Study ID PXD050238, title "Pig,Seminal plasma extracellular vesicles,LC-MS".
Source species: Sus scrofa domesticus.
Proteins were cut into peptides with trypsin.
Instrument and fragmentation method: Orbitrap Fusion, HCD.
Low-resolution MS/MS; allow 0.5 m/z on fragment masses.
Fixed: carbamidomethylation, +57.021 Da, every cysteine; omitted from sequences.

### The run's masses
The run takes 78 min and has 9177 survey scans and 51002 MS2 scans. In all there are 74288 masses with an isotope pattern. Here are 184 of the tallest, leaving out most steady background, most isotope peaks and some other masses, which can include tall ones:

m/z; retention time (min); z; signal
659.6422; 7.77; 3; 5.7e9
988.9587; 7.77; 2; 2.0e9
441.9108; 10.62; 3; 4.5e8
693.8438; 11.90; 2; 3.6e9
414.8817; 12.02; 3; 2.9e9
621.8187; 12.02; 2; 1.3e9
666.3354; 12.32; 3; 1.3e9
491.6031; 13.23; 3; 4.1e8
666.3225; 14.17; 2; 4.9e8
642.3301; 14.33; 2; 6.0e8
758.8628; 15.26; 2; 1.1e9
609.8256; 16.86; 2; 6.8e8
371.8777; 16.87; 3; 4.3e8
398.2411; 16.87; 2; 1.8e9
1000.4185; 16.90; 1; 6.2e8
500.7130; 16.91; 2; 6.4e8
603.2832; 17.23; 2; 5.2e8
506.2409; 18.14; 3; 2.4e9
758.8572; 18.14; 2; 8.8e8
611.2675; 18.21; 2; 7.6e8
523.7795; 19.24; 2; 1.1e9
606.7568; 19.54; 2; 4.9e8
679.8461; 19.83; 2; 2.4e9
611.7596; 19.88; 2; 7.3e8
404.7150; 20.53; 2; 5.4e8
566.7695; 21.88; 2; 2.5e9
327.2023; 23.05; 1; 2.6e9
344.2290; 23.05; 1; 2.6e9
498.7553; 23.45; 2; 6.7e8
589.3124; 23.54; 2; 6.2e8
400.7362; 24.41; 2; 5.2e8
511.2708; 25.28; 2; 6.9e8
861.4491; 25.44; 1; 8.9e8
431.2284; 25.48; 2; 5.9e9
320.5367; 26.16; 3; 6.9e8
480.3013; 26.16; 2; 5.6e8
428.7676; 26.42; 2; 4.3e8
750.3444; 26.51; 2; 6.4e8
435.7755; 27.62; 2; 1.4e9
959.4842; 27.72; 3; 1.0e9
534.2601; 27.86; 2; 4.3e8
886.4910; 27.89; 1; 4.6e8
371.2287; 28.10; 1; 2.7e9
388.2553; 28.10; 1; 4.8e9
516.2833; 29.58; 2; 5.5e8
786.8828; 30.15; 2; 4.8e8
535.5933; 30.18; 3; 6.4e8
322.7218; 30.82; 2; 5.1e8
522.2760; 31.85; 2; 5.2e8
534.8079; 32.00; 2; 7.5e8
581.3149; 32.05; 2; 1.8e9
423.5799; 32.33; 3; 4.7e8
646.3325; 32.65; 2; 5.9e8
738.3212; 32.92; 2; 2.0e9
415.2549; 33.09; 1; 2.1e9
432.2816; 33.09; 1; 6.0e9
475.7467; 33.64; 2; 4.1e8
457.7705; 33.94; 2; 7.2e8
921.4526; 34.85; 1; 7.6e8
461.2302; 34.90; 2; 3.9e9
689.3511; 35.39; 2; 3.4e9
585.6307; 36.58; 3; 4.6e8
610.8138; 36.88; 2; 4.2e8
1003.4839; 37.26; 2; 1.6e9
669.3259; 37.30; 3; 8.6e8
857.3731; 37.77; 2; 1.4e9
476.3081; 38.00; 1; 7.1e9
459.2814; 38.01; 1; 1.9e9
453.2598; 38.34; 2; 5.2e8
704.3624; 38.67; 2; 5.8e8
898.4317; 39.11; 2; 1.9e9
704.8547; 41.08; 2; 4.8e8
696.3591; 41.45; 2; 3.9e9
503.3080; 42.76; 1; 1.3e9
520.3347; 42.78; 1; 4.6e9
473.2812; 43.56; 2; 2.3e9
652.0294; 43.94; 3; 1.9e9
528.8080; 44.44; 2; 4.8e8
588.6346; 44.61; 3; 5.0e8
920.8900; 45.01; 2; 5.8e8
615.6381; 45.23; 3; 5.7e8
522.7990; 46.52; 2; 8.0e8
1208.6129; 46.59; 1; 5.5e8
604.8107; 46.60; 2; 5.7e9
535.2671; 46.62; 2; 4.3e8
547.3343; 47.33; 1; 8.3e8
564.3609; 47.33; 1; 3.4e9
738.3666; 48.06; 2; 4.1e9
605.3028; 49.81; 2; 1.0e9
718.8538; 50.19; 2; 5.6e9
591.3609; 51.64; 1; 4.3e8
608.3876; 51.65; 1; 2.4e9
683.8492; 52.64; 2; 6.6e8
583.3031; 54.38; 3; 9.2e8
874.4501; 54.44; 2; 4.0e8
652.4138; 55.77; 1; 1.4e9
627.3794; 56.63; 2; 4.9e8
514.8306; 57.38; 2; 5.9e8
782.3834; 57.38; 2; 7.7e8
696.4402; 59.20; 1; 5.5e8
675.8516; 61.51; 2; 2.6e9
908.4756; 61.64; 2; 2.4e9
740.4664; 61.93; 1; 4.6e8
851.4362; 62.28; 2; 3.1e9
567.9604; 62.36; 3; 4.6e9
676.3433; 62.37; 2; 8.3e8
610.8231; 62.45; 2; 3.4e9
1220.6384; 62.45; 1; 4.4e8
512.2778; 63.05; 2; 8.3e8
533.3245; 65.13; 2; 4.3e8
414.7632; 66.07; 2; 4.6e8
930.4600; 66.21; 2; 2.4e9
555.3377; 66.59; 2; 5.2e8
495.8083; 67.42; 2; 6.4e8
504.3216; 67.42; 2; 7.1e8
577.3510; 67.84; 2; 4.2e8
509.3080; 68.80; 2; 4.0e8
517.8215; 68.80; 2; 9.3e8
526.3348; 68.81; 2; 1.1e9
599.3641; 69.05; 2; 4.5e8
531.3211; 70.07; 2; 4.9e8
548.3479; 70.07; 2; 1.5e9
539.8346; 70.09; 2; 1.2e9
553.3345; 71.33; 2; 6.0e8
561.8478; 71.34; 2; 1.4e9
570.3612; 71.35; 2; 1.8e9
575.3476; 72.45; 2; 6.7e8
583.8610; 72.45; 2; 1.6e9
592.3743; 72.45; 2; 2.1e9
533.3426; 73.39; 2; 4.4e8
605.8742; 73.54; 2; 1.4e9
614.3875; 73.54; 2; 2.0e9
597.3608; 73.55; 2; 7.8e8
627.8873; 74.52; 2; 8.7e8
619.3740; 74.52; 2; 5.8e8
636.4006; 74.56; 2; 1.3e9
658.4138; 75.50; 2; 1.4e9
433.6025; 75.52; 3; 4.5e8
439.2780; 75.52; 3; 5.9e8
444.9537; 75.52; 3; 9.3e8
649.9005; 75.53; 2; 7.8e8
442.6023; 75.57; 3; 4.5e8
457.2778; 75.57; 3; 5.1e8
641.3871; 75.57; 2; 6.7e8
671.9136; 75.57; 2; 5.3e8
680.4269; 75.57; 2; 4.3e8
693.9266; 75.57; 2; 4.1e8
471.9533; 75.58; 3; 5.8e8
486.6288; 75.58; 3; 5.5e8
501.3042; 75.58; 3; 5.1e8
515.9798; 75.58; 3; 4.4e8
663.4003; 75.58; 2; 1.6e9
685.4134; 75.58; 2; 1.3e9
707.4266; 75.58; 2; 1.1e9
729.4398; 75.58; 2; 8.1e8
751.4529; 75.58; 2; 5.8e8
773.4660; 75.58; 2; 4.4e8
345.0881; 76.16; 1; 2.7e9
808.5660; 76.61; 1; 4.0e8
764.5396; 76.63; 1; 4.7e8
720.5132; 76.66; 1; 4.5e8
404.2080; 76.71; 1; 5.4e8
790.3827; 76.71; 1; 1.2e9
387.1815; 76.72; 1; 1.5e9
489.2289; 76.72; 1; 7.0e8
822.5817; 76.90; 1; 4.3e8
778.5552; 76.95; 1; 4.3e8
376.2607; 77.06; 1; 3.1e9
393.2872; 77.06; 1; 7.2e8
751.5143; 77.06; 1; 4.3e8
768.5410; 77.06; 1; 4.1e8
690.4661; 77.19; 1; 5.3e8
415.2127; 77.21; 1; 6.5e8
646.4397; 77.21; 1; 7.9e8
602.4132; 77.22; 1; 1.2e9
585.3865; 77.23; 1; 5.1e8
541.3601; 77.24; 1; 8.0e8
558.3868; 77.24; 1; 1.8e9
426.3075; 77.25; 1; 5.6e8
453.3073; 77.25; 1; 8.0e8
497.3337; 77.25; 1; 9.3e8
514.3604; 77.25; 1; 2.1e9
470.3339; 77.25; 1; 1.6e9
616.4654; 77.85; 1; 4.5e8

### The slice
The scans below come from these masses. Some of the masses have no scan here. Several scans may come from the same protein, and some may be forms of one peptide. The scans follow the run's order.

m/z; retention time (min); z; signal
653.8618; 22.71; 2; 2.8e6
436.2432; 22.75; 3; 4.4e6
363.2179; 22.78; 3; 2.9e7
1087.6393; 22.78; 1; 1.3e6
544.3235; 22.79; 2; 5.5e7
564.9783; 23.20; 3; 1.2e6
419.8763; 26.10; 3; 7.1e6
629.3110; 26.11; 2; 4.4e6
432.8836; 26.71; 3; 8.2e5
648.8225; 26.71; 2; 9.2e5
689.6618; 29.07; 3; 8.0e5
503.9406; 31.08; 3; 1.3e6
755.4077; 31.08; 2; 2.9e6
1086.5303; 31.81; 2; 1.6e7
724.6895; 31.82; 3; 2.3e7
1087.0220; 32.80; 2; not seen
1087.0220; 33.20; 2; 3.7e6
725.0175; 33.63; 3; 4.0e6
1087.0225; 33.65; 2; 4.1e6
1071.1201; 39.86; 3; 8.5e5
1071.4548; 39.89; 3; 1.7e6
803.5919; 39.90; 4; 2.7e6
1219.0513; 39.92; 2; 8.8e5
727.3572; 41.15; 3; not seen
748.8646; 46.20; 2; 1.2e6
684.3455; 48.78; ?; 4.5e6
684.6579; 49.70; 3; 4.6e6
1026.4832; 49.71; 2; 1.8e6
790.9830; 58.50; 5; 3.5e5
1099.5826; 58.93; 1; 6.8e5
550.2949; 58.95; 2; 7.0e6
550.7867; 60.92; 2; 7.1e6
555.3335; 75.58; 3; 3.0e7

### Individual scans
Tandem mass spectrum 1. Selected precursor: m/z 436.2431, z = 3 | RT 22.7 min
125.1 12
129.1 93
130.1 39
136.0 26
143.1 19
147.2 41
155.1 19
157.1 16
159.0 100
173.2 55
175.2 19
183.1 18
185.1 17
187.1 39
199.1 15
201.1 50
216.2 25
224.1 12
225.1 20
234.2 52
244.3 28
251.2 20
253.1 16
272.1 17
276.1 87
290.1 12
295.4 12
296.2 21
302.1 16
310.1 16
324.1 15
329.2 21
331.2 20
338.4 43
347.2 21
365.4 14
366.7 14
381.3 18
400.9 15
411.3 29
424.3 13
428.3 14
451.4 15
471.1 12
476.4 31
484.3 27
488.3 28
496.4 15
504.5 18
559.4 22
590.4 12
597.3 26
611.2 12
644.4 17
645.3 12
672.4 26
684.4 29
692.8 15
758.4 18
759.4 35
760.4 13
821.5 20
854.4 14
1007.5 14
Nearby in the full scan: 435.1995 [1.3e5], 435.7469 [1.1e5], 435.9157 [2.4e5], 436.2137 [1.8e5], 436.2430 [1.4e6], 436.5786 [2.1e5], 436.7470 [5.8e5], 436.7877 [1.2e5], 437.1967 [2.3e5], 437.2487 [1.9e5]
Matched peaks: 147.2 (y1) | 234.2 (y2) | 347.2 (y3) | 484.3 (y4) | 684.4 (y6) | 821.5 (y7) | 411.3 (y7++) | 1007.5 (y9) | 504.5 (y9++) | 201.1 (b2) | 129.1 (y1-H2O) | 329.2 (y3-H2O) | 183.1 (b2-H2O) | 173.2 (a2) | 597.3 (y11++ or y5)
Putative peptide: LSVADHSLHLSK
How sure: 99%

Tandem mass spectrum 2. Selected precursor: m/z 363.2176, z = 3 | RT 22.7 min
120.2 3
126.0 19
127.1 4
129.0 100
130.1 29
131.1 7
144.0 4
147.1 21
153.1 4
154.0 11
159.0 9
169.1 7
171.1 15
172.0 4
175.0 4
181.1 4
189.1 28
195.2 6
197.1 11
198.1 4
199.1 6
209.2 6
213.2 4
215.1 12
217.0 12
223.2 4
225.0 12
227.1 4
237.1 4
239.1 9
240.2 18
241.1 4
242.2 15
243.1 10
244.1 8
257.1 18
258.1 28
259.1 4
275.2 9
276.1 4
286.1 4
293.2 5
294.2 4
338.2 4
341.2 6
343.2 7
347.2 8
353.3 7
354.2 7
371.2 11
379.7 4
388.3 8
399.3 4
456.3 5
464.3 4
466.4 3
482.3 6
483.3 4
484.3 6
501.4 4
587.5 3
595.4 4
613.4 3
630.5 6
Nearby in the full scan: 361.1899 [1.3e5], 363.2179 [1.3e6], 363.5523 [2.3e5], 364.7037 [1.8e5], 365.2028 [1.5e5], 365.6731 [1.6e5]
Matched peaks: 147.1 (y1) | 275.2 (y2) | 388.3 (y3) | 501.4 (y4) | 630.5 (y5) | 217.0 (b2) | 129.0 (y1-H2O) | 257.1 (y2-H2O) | 258.1 (y2-NH3) | 189.1 (a2)
Putative peptide: SELKELIQK
How sure: 90%
Runners-up: KLLQEEVTK, 5%
More than one peptide fits the precursor and some of the fragments.

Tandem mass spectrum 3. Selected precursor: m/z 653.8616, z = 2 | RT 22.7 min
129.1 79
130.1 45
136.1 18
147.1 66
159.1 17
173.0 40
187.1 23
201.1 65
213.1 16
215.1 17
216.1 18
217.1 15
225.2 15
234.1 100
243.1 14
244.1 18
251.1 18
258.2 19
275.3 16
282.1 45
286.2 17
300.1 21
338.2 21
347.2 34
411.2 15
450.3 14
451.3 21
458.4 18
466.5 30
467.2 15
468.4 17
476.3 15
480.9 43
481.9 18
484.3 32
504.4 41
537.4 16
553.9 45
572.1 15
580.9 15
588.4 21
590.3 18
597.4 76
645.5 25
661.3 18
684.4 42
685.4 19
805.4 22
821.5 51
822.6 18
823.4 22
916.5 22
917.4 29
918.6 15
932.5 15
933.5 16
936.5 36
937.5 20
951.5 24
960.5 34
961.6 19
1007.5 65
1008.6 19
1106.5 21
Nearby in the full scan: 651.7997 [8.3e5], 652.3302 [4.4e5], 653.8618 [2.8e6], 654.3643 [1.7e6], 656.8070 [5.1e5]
The same neutral mass as scan 1, at another charge and at about the same time. Shared peaks include that scan's y1, y2, y3, y4, y6, y7, y9 and y9++.
Matched peaks: 147.1 (y1) | 234.1 (y2) | 347.2 (y3) | 484.3 (y4) | 684.4 (y6) | 821.5 (y7) | 936.5 (y8) | 1007.5 (y9) | 504.4 (y9++) | 1106.5 (y10) | 553.9 (y10++) | 201.1 (b2) | 300.1 (b3) | 823.4 (b8) | 960.5 (b9) | 480.9 (b9++) | 537.4 (b10++) | 580.9 (b11++) | 129.1 (y1-H2O) | 216.1 (y2-H2O) | 467.2 (y4-NH3) | 282.1 (b3-H2O) | 805.4 (b8-H2O) | 173.0 (a2) | 932.5 (a9) | 597.4 (y5 or y11++) | 685.4 (y6 iso1) | 822.6 (y7 iso1) | 937.5 (y8 iso1) | 961.6 (b9 iso1) | 1008.6 (y9 iso1)
Putative peptide: LSVADHSLHLSK
How sure: 99%

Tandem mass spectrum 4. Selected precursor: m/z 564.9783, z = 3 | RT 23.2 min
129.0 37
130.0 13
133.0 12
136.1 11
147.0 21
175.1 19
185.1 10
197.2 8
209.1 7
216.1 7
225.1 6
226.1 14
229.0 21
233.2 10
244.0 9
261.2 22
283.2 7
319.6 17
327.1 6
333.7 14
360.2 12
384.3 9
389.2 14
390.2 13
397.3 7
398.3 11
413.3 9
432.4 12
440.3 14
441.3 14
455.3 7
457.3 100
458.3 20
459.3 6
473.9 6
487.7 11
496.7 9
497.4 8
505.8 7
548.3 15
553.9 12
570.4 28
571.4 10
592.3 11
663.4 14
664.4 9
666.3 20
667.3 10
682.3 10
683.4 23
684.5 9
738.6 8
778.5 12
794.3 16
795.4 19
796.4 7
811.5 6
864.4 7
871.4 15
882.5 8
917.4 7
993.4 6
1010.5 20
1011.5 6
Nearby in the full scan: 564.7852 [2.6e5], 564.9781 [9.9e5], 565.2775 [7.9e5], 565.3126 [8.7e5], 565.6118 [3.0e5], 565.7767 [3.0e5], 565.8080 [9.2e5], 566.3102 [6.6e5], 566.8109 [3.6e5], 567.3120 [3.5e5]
Matched peaks: 175.1 (y1) | 360.2 (y3) | 457.3 (y4) | 570.4 (y5) | 683.4 (y6) | 811.5 (y7) | 129.0 (b2++) | 413.3 (b3) | 795.4 (b7) | 398.3 (b7++) | 882.5 (b8) | 1010.5 (b9) | 505.8 (b9++) | 440.3 (y4-NH3) | 397.3 (y7-H2O++) | 663.4 (b6-NH3) | 389.2 (b7-H2O++) | 864.4 (b8-H2O) | 993.4 (b9-NH3) | 592.3 (y11++ or b5-NH3) | 458.3 (y4 iso1) | 571.4 (y5 iso1) | 684.5 (y6 iso1) | 796.4 (b7 iso1) | 1011.5 (b9 iso1)
Putative peptide: QQRPVADSQLLPGQR
How sure: 99%

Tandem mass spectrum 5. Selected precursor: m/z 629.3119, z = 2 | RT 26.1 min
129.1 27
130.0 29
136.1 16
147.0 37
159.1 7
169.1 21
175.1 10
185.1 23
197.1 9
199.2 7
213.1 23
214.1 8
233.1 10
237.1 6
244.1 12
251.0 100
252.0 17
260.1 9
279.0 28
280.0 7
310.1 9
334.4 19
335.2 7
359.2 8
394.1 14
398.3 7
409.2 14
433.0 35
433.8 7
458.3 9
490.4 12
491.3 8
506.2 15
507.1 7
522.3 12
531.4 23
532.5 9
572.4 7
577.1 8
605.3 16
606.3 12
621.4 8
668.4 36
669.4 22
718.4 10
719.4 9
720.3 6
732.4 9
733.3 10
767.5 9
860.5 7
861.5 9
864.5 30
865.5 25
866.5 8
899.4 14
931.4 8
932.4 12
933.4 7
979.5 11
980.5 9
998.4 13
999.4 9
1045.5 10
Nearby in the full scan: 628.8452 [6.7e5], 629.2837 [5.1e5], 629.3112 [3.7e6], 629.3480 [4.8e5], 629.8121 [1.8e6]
Matched peaks: 147.0 (y1) | 260.1 (y2) | 359.2 (y3) | 531.4 (y5) | 668.4 (y6) | 335.2 (y6++) | 767.5 (y7) | 864.5 (y8) | 433.0 (y8++) | 979.5 (y9) | 490.4 (y9++) | 279.0 (b2) | 394.1 (b3) | 899.4 (b8) | 998.4 (b9) | 129.1 (y1-H2O) | 251.0 (a2) | 136.1 (imm. Y) | 532.5 (y5 iso1) | 999.4 (b9 iso1)
Putative peptide: DYDPVHGDVIK
How sure: 99%

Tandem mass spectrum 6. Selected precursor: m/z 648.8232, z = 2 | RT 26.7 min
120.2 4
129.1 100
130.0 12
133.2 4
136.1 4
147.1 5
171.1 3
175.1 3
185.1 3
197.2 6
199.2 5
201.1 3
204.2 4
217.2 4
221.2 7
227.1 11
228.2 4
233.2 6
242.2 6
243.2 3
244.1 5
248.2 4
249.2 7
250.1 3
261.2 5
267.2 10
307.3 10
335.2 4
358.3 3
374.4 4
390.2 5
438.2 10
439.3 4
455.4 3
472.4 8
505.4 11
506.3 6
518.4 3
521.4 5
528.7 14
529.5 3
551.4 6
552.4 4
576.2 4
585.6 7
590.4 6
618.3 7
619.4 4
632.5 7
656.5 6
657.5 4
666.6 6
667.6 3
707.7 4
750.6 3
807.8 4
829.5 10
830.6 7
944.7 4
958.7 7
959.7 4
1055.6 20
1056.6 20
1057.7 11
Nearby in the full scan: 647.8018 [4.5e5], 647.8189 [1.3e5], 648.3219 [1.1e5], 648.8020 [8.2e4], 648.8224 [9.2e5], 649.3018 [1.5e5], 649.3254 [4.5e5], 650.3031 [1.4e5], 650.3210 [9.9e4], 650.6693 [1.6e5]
Matched peaks: 307.3 (y2) | 438.2 (y3) | 551.4 (y4) | 829.5 (y6) | 1055.6 (y8) | 528.7 (y8++) | 242.2 (b2) | 129.1 (y1-H2O) | 136.1 (imm. Y) | 439.3 (y3 iso1) | 830.6 (y6 iso1)
Putative peptide: LKPEYDIMCK
How sure: 98%

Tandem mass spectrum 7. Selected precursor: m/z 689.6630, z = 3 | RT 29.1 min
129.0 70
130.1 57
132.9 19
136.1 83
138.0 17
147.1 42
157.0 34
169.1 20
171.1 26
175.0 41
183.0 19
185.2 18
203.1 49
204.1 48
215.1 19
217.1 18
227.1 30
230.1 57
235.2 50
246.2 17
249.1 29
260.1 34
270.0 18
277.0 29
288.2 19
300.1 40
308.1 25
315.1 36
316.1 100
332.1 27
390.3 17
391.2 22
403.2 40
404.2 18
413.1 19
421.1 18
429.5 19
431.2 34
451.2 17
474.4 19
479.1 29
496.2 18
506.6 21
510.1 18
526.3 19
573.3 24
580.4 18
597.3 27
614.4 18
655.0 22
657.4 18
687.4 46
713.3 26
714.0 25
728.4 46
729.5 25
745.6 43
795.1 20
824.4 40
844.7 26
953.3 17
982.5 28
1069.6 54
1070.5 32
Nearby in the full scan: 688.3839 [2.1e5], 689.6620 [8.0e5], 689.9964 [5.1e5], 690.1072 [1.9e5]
Matched peaks: 147.1 (y1) | 332.1 (y3) | 403.2 (y4) | 474.4 (y5) | 573.3 (y6) | 687.4 (y7) | 824.4 (y8) | 982.5 (y10) | 1069.6 (y11) | 745.6 (y14++) | 795.1 (y15++) | 203.1 (b2) | 316.1 (b3) | 479.1 (b4) | 175.0 (a2) | 288.2 (a3) | 451.2 (a4) | 136.1 (imm. Y) | 1070.5 (y11 iso1)
Putative peptide: SDIYVCM(+15.99)ISSAHNVAAQGK
How sure: 99%

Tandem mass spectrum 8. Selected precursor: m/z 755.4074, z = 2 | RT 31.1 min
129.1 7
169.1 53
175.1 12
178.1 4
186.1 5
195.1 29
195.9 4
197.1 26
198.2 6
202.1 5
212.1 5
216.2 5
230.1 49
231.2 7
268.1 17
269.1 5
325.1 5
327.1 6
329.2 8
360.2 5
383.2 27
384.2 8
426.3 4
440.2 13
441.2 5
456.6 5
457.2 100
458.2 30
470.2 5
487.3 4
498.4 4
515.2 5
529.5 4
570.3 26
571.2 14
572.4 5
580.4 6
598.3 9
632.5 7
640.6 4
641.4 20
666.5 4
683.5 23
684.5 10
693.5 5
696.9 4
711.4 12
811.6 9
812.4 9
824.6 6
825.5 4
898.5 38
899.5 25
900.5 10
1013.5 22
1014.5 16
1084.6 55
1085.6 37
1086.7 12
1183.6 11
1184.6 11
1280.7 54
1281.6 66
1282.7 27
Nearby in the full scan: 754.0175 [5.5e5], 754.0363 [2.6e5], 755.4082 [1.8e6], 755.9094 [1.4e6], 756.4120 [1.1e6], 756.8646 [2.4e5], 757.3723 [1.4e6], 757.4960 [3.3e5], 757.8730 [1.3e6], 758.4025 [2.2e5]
Matched peaks: 175.1 (y1) | 360.2 (y3) | 457.2 (y4) | 570.3 (y5) | 683.5 (y6) | 811.6 (y7) | 898.5 (y8) | 1013.5 (y9) | 1084.6 (y10) | 1183.6 (y11) | 1280.7 (y12) | 230.1 (b2) | 327.1 (b3) | 426.3 (b4) | 440.2 (y4-NH3) | 666.5 (y6-NH3) | 498.4 (y9-H2O++) | 212.1 (b2-H2O) | 202.1 (a2) | 441.2 (y4-NH3 iso1) | 458.2 (y4 iso1) | 684.5 (y6 iso1) | 899.5 (y8 iso1) | 1014.5 (y9 iso1) | 1085.6 (y10 iso1)
Putative peptide: TQPVADSQLLPGQR
How sure: 99%

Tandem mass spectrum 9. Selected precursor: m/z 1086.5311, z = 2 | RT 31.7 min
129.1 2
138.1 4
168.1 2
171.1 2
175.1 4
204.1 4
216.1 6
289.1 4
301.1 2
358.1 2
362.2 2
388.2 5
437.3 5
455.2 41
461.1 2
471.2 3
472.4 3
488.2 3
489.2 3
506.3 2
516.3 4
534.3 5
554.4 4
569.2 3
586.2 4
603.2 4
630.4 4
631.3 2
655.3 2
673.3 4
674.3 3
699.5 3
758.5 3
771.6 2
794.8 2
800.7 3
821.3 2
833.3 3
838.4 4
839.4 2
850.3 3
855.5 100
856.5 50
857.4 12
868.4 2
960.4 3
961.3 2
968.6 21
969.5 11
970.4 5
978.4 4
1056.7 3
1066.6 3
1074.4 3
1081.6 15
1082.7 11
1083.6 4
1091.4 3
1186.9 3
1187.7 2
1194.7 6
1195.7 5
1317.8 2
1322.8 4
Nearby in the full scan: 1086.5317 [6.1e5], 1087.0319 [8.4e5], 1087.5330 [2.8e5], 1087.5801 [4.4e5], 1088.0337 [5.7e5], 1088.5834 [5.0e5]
Matched peaks: 175.1 (y1) | 289.1 (y2) | 388.2 (y3) | 516.3 (y4) | 630.4 (y5) | 758.5 (y6) | 855.5 (y7) | 968.6 (y8) | 1081.6 (y9) | 1194.7 (y10) | 1322.8 (y11) | 216.1 (b2) | 489.2 (b5) | 603.2 (b6) | 850.3 (b8) | 978.4 (b9) | 1091.4 (b10) | 838.4 (y7-NH3) | 471.2 (b5-H2O) | 586.2 (b6-NH3) | 673.3 (b7-NH3) | 833.3 (b8-NH3) | 960.4 (b9-H2O) | 1074.4 (b10-NH3) | 461.1 (a5) | 839.4 (y7-NH3 iso1) | 856.5 (y7 iso1) | 969.5 (y8 iso1) | 1082.7 (y9 iso1) | 1195.7 (y10 iso1)
Putative peptide: NTSDANSCQIIIPQNQVNR
How sure: 99%

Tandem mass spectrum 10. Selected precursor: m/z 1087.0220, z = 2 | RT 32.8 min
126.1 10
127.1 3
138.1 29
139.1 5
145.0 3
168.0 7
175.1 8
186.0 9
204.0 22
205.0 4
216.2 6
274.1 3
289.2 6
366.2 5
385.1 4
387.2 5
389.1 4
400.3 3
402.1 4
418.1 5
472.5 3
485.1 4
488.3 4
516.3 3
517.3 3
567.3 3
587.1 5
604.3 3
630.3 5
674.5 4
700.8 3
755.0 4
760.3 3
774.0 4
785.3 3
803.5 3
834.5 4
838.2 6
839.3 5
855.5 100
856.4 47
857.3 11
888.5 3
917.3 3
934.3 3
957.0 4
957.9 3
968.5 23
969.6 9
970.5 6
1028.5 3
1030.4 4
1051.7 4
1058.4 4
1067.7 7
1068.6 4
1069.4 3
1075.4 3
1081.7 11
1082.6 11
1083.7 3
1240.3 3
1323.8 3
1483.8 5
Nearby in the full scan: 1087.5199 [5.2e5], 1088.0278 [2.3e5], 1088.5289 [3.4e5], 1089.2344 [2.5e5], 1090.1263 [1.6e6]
Against scan 9, the neutral mass is about 0.98 Da heavier. The peaks in common include that scan's b2, y1, y2, y4, y5, y7, y8 and y9.
Matched peaks: 175.1 (y1) | 289.2 (y2) | 516.3 (y4) | 630.3 (y5) | 855.5 (y7) | 968.5 (y8) | 1081.7 (y9) | 216.2 (b2) | 418.1 (b4) | 604.3 (b6) | 400.3 (b4-H2O) | 1075.4 (b10-NH3) | 856.4 (y7 iso1) | 969.6 (y8 iso1)
Putative peptide: NTSDAN(+0.98)SCQIIIPQNQVNR
How sure: 90%

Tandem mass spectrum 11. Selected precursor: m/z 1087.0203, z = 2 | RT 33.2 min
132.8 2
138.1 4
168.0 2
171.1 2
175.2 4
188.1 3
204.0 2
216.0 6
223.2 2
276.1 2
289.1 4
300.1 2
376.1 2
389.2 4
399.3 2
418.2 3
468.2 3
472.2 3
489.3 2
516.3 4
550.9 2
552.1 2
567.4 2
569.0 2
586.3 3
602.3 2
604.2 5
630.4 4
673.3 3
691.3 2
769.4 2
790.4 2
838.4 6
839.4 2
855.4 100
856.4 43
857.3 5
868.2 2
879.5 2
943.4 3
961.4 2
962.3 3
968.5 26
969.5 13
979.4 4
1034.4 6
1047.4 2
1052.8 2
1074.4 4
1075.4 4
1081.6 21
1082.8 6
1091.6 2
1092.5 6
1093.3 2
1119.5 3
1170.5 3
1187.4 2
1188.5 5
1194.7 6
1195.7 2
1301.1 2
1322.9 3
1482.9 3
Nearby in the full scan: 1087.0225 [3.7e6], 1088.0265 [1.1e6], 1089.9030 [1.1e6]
Same precursor as scan 10 and at about the same time. Recurring here: scan 10's b6, y1, y2, y4, y5, y7, y8 and y9.
Matched peaks: 175.2 (y1) | 289.1 (y2) | 516.3 (y4) | 630.4 (y5) | 855.4 (y7) | 968.5 (y8) | 1081.6 (y9) | 1194.7 (y10) | 1482.9 (y12) | 216.0 (b2) | 418.2 (b4) | 489.3 (b5) | 604.2 (b6) | 691.3 (b7) | 979.4 (b9) | 1092.5 (b10) | 838.4 (y7-NH3) | 472.2 (b5-NH3) | 586.3 (b6-H2O) | 673.3 (b7-H2O) | 961.4 (b9-H2O) | 962.3 (b9-NH3) | 1074.4 (b10-H2O) | 1187.4 (b11-H2O) | 1188.5 (b11-NH3) | 188.1 (a2) | 839.4 (y7-NH3 iso1) | 856.4 (y7 iso1) | 969.5 (y8 iso1) | 1082.8 (y9 iso1) | 1093.3 (b10 iso1) | 1195.7 (y10 iso1)
Putative peptide: NTSDAN(+0.98)SCQIIIPQNQVNR
How sure: 98%

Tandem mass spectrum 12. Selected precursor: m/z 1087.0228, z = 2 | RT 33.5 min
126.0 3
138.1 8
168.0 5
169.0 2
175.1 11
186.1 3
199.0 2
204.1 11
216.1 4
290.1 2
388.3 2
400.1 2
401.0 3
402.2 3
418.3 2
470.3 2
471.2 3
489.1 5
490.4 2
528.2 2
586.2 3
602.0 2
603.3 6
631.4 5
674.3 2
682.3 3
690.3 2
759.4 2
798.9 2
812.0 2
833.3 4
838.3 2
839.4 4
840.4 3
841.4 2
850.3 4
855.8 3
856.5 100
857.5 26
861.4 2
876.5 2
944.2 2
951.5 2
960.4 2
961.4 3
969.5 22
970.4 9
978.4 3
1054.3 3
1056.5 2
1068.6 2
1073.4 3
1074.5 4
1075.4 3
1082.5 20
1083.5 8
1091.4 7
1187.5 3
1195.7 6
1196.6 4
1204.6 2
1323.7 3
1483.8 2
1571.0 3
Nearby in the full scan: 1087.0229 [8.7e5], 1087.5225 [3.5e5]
The same precursor as scan 11 and at about the same time. A modification may sit on another residue here, which would move the fragments between the two sites. Recurring here: that scan's b2, b5 and y1.
Matched peaks: 175.1 (y1) | 290.1 (y2) | 631.4 (y5) | 759.4 (y6) | 856.5 (y7) | 969.5 (y8) | 1082.5 (y9) | 1195.7 (y10) | 1323.7 (y11) | 1483.8 (y12) | 216.1 (b2) | 489.1 (b5) | 603.3 (b6) | 690.3 (b7) | 850.3 (b8) | 978.4 (b9) | 1091.4 (b10) | 1204.6 (b11) | 839.4 (y7-NH3) | 951.5 (y8-H2O) | 199.0 (b2-NH3) | 400.1 (b4-H2O) | 401.0 (b4-NH3) | 471.2 (b5-H2O) | 586.2 (b6-NH3) | 833.3 (b8-NH3) | 960.4 (b9-H2O) | 961.4 (b9-NH3) | 1073.4 (b10-H2O) | 1074.5 (b10-NH3) | 1187.5 (b11-NH3) | 840.4 (y7-NH3 iso1) | 857.5 (y7 iso1) | 970.4 (y8 iso1) | 1075.4 (b10-NH3 iso1) | 1083.5 (y9 iso1) | 1196.6 (y10 iso1)
Putative peptide: NTSDANSCQIIIPQNQVN(+0.98)R
How sure: 60%
Runners-up: NTSDANSCQIIIPQN(+0.98)QVNR, 30%; NTSDANSCQIIIPQNQ(+0.98)VNR, 10%
The fragments leave the site open.

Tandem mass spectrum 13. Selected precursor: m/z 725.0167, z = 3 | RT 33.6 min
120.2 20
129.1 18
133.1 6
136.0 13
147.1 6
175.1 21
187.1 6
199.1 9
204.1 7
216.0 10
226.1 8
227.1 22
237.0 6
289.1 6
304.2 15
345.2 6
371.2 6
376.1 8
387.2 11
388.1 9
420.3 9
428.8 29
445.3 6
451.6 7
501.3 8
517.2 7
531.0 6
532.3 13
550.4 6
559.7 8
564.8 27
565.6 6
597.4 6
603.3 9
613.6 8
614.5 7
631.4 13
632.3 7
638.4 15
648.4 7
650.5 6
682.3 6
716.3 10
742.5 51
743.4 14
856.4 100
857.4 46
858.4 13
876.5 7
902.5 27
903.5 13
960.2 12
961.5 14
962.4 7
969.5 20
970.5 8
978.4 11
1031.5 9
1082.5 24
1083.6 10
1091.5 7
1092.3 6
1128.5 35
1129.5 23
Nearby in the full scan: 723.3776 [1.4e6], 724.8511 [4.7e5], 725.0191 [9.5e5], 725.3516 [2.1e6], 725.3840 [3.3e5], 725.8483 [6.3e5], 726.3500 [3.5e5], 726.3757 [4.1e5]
Same neutral mass as scan 10, in a different charge state. A modification may sit on another residue here, which would move the fragments between the two sites. Shared peaks include scan 10's b2, y1 and y2.
Matched peaks: 175.1 (y1) | 289.1 (y2) | 517.2 (y4) | 631.4 (y5) | 856.4 (y7) | 428.8 (y7++) | 969.5 (y8) | 1082.5 (y9) | 742.5 (y12++) | 216.0 (b2) | 603.3 (b6) | 978.4 (b9) | 1091.5 (b10) | 371.2 (y3-NH3) | 199.1 (b2-NH3) | 632.3 (y5 iso1) | 857.4 (y7 iso1) | 970.5 (y8 iso1) | 1083.6 (y9 iso1)
Putative peptide: NTSDANSCQIIIPQNQ(+0.98)VNR
How sure: 65%
Runners-up: NTSDANSCQIIIPQN(+0.98)QVNR, 25%; NTSDANSCQIIIPQNQVN(+0.98)R, 5%
The fragments leave the site open.

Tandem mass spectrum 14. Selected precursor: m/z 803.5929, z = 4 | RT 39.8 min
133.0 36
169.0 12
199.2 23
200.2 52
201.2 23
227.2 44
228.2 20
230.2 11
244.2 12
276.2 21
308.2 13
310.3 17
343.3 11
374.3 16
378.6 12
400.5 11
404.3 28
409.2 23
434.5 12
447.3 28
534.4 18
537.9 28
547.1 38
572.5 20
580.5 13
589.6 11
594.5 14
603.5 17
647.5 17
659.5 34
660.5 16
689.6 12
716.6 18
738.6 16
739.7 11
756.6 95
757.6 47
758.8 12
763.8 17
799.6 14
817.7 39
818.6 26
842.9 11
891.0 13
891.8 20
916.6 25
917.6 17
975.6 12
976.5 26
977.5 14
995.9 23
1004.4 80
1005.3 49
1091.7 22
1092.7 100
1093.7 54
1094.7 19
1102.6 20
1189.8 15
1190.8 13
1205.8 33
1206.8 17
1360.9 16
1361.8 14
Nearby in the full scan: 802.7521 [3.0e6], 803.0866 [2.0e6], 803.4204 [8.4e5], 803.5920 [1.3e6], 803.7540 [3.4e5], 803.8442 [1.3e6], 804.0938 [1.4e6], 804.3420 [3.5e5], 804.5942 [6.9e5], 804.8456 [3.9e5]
Matched peaks: 310.3 (y2) | 447.3 (y3) | 756.6 (y6) | 916.6 (y7) | 1102.6 (y9) | 1189.8 (y10) | 1360.9 (y12) | 891.0 (y15++) | 404.3 (b3) | 572.5 (b5) | 1092.7 (b10) | 547.1 (b10++) | 1205.8 (b11) | 603.5 (b11++) | 738.6 (y6-H2O) | 594.5 (y15+++ or b11-H2O++) | 659.5 (y5 or b6) | 716.6 (b7 or b13++) | 817.7 (y14++ or b8) | 757.6 (y6 iso1) | 917.6 (y7 iso1) | 1093.7 (b10 iso1) | 1190.8 (y10 iso1) | 1206.8 (b11 iso1) | 1361.8 (y12 iso1)
Putative peptide: SCRPASGTCDLPEFCLGNSGECPPDHYK
How sure: 99%

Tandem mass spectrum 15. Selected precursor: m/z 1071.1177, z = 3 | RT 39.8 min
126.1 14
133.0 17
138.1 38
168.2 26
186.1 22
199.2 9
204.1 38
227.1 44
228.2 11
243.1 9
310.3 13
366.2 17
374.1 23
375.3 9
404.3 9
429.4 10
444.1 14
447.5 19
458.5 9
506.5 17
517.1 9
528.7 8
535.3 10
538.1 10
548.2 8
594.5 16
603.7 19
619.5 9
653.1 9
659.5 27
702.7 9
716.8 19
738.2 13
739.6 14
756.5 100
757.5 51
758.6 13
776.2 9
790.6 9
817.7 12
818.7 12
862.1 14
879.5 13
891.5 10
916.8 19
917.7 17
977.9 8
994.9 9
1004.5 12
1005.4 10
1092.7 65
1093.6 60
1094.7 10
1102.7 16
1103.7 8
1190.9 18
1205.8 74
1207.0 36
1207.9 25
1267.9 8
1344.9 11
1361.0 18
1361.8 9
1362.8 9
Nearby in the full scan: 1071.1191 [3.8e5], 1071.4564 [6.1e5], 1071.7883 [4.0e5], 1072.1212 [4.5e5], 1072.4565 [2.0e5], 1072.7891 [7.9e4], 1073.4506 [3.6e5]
The same neutral mass as scan 14, at another charge and at about the same time. Recurring here: that scan's b11, b11++, y2, y3, y6, y7, y9 and y12.
Matched peaks: 310.3 (y2) | 447.5 (y3) | 756.5 (y6) | 916.8 (y7) | 1102.7 (y9) | 1361.0 (y12) | 404.3 (b3) | 1092.7 (b10) | 1205.8 (b11) | 603.7 (b11++) | 429.4 (y3-H2O) | 739.6 (y6-NH3) | 659.5 (y5 or b6) | 716.8 (b13++ or b7) | 817.7 (b8 or y14++) | 757.5 (y6 iso1) | 1103.7 (y9 iso1) | 1207.0 (b11 iso1)
Putative peptide: SCRPASGTCDLPEFCLGNSGECPPDHYK
How sure: 90%

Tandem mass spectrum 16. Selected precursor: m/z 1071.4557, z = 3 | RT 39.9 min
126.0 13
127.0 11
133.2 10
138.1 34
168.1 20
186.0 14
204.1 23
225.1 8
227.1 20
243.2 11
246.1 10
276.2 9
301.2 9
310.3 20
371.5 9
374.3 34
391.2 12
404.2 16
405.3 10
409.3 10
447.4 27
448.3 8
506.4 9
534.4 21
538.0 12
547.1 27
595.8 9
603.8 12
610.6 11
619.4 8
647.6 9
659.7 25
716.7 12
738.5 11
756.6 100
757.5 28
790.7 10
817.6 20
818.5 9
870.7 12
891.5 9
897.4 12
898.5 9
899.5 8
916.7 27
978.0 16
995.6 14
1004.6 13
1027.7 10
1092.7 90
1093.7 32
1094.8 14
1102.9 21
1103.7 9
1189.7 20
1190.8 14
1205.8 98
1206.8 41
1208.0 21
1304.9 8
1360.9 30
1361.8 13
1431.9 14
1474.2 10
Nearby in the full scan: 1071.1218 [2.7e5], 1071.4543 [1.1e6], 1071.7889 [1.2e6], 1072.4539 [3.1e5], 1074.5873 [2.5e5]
Matched peaks: 310.3 (y2) | 447.4 (y3) | 756.6 (y6) | 916.7 (y7) | 1102.9 (y9) | 1189.7 (y10) | 1360.9 (y12) | 409.3 (b8++) | 1092.7 (b10) | 547.1 (b10++) | 1205.8 (b11) | 1431.9 (b13) | 738.5 (y6-H2O) | 1027.7 (y8-H2O) | 659.7 (y5 or b6) | 716.7 (b7 or b13++) | 817.6 (b8 or y14++) | 448.3 (y3 iso1) | 757.5 (y6 iso1) | 1093.7 (b10 iso1) | 1103.7 (y9 iso1) | 1190.8 (y10 iso1) | 1206.8 (b11 iso1) | 1361.8 (y12 iso1)
Putative peptide: SCRPASGTCDLPEFCLGNSGECPPDHYK with an M+1 precursor
How sure: 85%
Runners-up: SCRPASGTCDLPEFCLGN(+0.98)SGECPPDHYK, 15%
A deamidated peptide is hard to tell from a heavier isotope of the unmodified one.

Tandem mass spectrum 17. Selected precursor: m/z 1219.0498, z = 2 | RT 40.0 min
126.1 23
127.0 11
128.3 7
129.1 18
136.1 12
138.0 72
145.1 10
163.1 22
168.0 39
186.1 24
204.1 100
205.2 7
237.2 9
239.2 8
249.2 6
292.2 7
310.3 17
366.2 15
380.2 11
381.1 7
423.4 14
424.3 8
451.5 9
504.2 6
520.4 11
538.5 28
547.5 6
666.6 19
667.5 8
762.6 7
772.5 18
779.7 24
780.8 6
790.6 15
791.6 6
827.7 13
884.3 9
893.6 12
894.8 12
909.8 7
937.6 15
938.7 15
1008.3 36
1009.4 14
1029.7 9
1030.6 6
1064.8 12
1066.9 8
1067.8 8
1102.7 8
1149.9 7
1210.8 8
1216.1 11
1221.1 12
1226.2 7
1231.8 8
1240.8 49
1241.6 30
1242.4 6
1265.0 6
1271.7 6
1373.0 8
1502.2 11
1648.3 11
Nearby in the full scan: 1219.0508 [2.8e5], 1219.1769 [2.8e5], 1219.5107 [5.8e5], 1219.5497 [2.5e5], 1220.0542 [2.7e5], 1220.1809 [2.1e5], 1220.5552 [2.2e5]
Matched peaks: 310.3 (y2) | 423.4 (y3) | 538.5 (y4) | 666.6 (y5) | 779.7 (y6) | 894.8 (y7) | 1029.7 (y17++) | 380.2 (b3) | 451.5 (b4) | 790.6 (b7) | 937.6 (b8) | 1008.3 (b17++) | 1064.8 (b18++) | 520.4 (y4-H2O) | 884.3 (y14-H2O++) | 772.5 (b7-H2O) | 1149.9 (b10-H2O) | 237.2 (a2) | 1240.8 (a11) | 136.1 (imm. Y) | 667.5 (y5 iso1) | 780.8 (y6 iso1) | 791.6 (b7 iso1)
Putative peptide: TYDATTHFETTCDDIKDIYK
How sure: 99%

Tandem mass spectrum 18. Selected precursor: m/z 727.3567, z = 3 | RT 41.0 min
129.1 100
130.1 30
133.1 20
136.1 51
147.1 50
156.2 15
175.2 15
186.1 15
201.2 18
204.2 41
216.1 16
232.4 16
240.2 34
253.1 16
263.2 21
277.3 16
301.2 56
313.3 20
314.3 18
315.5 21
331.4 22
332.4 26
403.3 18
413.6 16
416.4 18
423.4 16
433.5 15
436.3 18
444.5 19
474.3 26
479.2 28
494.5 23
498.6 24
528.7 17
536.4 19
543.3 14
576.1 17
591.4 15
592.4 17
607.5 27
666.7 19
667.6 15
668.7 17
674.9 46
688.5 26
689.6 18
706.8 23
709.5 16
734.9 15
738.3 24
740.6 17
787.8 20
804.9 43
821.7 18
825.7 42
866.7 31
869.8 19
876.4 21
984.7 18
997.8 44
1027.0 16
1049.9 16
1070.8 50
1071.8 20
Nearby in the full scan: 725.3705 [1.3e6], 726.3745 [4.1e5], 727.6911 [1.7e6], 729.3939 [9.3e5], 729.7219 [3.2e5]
Relative to scan 7, this peptide measures about 113.08 Da heavier. Shared peaks include scan 7's y1, y3, y4 and y5.
Matched peaks: 147.1 (y1) | 204.2 (y2) | 332.4 (y3) | 403.3 (y4) | 474.3 (y5) | 688.5 (y7) | 825.7 (y8) | 413.6 (y8++) | 1070.8 (y11) | 592.4 (y12++) | 787.8 (y15++) | 331.4 (b3) | 444.5 (b4) | 607.5 (b5) | 866.7 (b7) | 997.8 (b8) | 313.3 (b3-H2O) | 738.3 (y14++ or b13-H2O++) | 136.1 (imm. Y) | 1071.8 (y11 iso1)
Putative peptide: KSDIYVCMISSAHN(+0.98)VAAQGK
How sure: 95%

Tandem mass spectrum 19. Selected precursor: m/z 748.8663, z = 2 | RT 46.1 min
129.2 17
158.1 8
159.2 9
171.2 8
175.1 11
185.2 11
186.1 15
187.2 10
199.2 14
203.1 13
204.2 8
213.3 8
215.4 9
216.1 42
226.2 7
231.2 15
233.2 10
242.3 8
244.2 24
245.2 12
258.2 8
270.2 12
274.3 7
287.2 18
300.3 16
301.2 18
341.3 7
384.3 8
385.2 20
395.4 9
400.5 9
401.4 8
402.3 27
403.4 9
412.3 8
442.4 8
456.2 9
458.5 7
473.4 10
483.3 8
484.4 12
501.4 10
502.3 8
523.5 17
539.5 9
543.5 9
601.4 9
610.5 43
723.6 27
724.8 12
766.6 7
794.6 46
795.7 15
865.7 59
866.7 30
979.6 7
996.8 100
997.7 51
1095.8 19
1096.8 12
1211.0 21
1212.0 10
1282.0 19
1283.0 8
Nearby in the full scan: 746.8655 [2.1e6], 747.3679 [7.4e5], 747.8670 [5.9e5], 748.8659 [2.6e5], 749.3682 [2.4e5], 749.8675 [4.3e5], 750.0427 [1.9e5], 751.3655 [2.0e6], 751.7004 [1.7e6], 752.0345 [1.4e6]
Matched peaks: 175.1 (y1) | 395.4 (y3) | 523.5 (y4) | 610.5 (y5) | 723.6 (y6) | 794.6 (y7) | 865.7 (y8) | 996.8 (y9) | 1095.8 (y10) | 1211.0 (y11) | 1282.0 (y12) | 216.1 (b2) | 287.2 (b3) | 402.3 (b4) | 501.4 (b5) | 979.6 (y9-NH3) | 199.2 (b2-NH3) | 270.2 (b3-NH3) | 384.3 (b4-H2O) | 385.2 (b4-NH3) | 483.3 (b5-H2O) | 484.4 (b5-NH3) | 473.4 (a5) | 403.4 (b4 iso1) | 724.8 (y6 iso1) | 795.7 (y7 iso1) | 866.7 (y8 iso1) | 997.7 (y9 iso1) | 1096.8 (y10 iso1) | 1212.0 (y11 iso1) | 1283.0 (y12 iso1)
Putative peptide: TNADVMAALSQGYR
How sure: 99%

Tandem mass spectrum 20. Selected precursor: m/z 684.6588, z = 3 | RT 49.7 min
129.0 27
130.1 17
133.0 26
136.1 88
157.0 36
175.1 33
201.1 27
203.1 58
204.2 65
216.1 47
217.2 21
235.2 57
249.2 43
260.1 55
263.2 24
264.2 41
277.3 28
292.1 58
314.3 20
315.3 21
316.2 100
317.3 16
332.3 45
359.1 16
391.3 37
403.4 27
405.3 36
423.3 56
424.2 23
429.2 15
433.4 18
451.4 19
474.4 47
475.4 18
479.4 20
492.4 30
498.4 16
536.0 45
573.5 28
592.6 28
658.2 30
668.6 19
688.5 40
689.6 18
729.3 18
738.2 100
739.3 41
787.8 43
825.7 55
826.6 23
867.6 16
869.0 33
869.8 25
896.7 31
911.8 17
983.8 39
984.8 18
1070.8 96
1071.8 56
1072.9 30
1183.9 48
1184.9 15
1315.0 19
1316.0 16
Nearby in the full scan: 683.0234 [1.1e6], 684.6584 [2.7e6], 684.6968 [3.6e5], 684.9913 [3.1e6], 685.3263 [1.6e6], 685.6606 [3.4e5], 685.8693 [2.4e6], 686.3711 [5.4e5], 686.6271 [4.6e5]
Relative to scan 18, the neutral mass is about 128.09 Da lighter. Recurring here: that scan's y2, y3, y4, y5, y7, y11, y12++ and y15++. Moved by the same mass: that scan's b3 to 203.1 (b2 here), b4 to 316.2 (b3 here), b5 to 479.4 (b4 here).
Matched peaks: 204.2 (y2) | 332.3 (y3) | 403.4 (y4) | 474.4 (y5) | 573.5 (y6) | 688.5 (y7) | 896.7 (y9) | 492.4 (y10++) | 1070.8 (y11) | 536.0 (y11++) | 1183.9 (y12) | 592.6 (y12++) | 1315.0 (y13) | 658.2 (y13++) | 738.2 (y14++) | 787.8 (y15++) | 869.0 (y16++) | 203.1 (b2) | 316.2 (b3) | 479.4 (b4) | 314.3 (y3-H2O) | 315.3 (y3-NH3) | 175.1 (a2) | 451.4 (a4) | 825.7 (b15++ or y8) | 136.1 (imm. Y) | 475.4 (y5 iso1) | 689.6 (y7 iso1) | 1071.8 (y11 iso1) | 1184.9 (y12 iso1) | 1316.0 (y13 iso1)
Putative peptide: SDIYVCMISSAHN(+0.98)VAAQGK
How sure: 98%

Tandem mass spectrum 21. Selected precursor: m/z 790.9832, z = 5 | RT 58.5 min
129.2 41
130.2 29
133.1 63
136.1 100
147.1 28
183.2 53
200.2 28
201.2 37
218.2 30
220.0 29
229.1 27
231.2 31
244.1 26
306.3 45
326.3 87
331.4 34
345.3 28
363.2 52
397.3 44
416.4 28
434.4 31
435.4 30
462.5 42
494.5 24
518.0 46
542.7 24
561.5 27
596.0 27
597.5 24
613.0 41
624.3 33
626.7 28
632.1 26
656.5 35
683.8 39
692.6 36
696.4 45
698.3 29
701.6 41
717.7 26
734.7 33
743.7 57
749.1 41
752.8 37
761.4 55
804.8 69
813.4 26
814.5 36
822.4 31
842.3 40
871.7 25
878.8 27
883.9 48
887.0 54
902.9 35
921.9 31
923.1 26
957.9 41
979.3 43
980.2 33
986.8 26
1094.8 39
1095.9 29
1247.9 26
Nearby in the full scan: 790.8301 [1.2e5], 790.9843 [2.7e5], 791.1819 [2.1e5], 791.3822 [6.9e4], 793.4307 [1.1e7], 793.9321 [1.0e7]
Matched peaks: 147.1 (y1) | 218.2 (y2) | 331.4 (y3) | 656.5 (y6) | 743.7 (y7) | 957.9 (y9) | 1094.8 (y10) | 921.9 (y17++) | 979.3 (y18++) | 363.2 (b3) | 434.4 (b4) | 822.4 (b8) | 692.6 (b13++) | 749.1 (b14++) | 842.3 (b16++) | 200.2 (y2-H2O) | 345.3 (b3-H2O) | 416.4 (b4-H2O) | 136.1 (imm. Y) | 1095.9 (y10 iso1)
Putative peptide: CSDAAGYPHATHDLEGTPLDAYSIQGQHTISPLDLAK with an M+1 precursor
How sure: 80%
Runners-up: none of these, 20%

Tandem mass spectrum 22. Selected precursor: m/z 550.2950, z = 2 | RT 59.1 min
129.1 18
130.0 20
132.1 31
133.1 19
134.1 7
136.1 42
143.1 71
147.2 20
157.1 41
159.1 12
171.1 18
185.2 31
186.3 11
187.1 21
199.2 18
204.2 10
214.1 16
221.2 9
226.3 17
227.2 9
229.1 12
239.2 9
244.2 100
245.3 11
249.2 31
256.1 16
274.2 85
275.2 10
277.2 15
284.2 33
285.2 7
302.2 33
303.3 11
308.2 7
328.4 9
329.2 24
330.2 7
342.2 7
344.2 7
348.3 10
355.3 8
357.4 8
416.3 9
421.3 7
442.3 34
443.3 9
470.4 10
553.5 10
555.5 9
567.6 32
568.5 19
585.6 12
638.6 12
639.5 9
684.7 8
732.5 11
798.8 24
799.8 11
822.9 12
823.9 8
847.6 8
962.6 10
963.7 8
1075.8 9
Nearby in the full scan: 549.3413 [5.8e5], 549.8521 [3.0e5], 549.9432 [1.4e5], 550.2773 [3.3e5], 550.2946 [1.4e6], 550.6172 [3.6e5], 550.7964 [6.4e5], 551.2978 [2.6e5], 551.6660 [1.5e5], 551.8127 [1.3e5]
Matched peaks: 147.2 (y1) | 244.2 (y2) | 357.4 (y3) | 470.4 (y4) | 585.6 (y5) | 684.7 (y6) | 798.8 (y7) | 302.2 (b2) | 416.3 (b3) | 129.1 (y1-H2O) | 226.3 (y2-H2O) | 284.2 (b2-H2O) | 274.2 (a2) | 159.1 (imm. W) | 799.8 (y7 iso1)
Putative peptide: DWNVDLIPK
How sure: 99%

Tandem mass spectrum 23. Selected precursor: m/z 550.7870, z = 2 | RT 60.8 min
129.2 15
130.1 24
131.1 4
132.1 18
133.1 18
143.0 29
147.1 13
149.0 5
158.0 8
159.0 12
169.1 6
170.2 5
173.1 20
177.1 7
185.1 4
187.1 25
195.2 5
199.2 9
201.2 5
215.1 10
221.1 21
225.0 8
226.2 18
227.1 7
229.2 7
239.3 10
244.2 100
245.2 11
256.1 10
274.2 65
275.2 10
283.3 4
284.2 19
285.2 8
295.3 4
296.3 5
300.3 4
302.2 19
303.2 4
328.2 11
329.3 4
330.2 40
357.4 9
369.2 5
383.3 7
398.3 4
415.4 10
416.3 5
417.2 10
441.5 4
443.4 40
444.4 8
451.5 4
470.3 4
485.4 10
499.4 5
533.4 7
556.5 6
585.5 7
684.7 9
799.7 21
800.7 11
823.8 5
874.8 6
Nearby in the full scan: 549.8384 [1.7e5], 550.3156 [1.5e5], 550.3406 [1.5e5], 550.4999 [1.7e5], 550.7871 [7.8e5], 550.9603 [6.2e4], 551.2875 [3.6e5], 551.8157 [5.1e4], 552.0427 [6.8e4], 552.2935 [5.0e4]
Against scan 22, the neutral mass is about 0.98 Da heavier. Shared peaks include scan 22's b2, y1, y2, y3, y5 and y6.
Matched peaks: 147.1 (y1) | 244.2 (y2) | 357.4 (y3) | 585.5 (y5) | 684.7 (y6) | 799.7 (y7) | 302.2 (b2) | 417.2 (b3) | 129.2 (y1-H2O) | 130.1 (y1-NH3) | 226.2 (y2-H2O) | 284.2 (b2-H2O) | 499.4 (b4-NH3) | 274.2 (a2) | 159.0 (imm. W) | 800.7 (y7 iso1)
Putative peptide: DWN(+0.98)VDLIPK
How sure: 98%

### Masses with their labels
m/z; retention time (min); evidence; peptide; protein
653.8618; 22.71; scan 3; LSVADHSLHLSK; PRDX4
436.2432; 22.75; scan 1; LSVADHSLHLSK; PRDX4
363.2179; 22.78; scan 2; SELKELIQK; S100A6
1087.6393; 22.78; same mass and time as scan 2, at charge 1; SELKELIQK; S100A6
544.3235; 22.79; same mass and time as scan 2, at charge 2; SELKELIQK; S100A6
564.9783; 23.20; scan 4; QQRPVADSQLLPGQR; LYN
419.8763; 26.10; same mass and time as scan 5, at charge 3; DYDPVHGDVIK; LYN
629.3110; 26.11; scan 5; DYDPVHGDVIK; LYN
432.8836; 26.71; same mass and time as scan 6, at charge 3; LKPEYDIMCK; OLA1
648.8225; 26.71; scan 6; LKPEYDIMCK; OLA1
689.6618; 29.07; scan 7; SDIYVCM(+15.99)ISSAHNVAAQGK; GDI2
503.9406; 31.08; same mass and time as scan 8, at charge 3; TQPVADSQLLPGQR; a variant or close relative of LYN
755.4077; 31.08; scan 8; TQPVADSQLLPGQR; a variant or close relative of LYN
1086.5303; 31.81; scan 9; NTSDANSCQIIIPQNQVNR; GDI2
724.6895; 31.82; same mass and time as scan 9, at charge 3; NTSDANSCQIIIPQNQVNR; GDI2
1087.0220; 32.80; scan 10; NTSDAN(+0.98)SCQIIIPQNQVNR; GDI2
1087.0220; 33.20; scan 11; NTSDAN(+0.98)SCQIIIPQNQVNR; GDI2
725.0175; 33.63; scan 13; NTSDANSCQIIIPQNQ(+0.98)VNR (site uncertain); GDI2
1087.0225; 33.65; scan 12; NTSDANSCQIIIPQNQVN(+0.98)R (site uncertain); GDI2
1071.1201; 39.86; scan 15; SCRPASGTCDLPEFCLGNSGECPPDHYK; Disintegrin and metalloproteinase domain-containing protein 1a-like (A0A8D0SJK8)
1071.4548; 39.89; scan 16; SCRPASGTCDLPEFCLGNSGECPPDHYK with an M+1 precursor; Disintegrin and metalloproteinase domain-containing protein 1a-like (A0A8D0SJK8)
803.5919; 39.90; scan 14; SCRPASGTCDLPEFCLGNSGECPPDHYK; Disintegrin and metalloproteinase domain-containing protein 1a-like (A0A8D0SJK8)
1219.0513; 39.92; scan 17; TYDATTHFETTCDDIKDIYK; a variant or close relative of GDI2
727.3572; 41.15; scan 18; KSDIYVCMISSAHN(+0.98)VAAQGK; GDI2
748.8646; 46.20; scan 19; TNADVMAALSQGYR; LYN
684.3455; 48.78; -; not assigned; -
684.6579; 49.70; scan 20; SDIYVCMISSAHN(+0.98)VAAQGK; GDI2
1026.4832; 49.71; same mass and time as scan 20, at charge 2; SDIYVCMISSAHN(+0.98)VAAQGK; GDI2
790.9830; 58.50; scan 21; CSDAAGYPHATHDLEGTPLDAYSIQGQHTISPLDLAK with an M+1 precursor (uncertain); PCBP1, if the peptide is right
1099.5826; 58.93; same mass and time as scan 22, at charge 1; DWNVDLIPK; GDI2
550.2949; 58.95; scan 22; DWNVDLIPK; GDI2
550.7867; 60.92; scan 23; DWN(+0.98)VDLIPK; GDI2
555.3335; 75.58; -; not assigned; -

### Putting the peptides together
- Scans 4, 5, 8 and 19: 4 peptides of Tyrosine-protein kinase (LYN, A0A0B8RVQ8) or of its close relatives.
- Scans 7, 9, 10, 11, 12, 13, 17, 18, 20, 22 and 23: 5 peptides of Rab GDP dissociation inhibitor beta (GDI2, Q6Q7J2) or of its close relatives.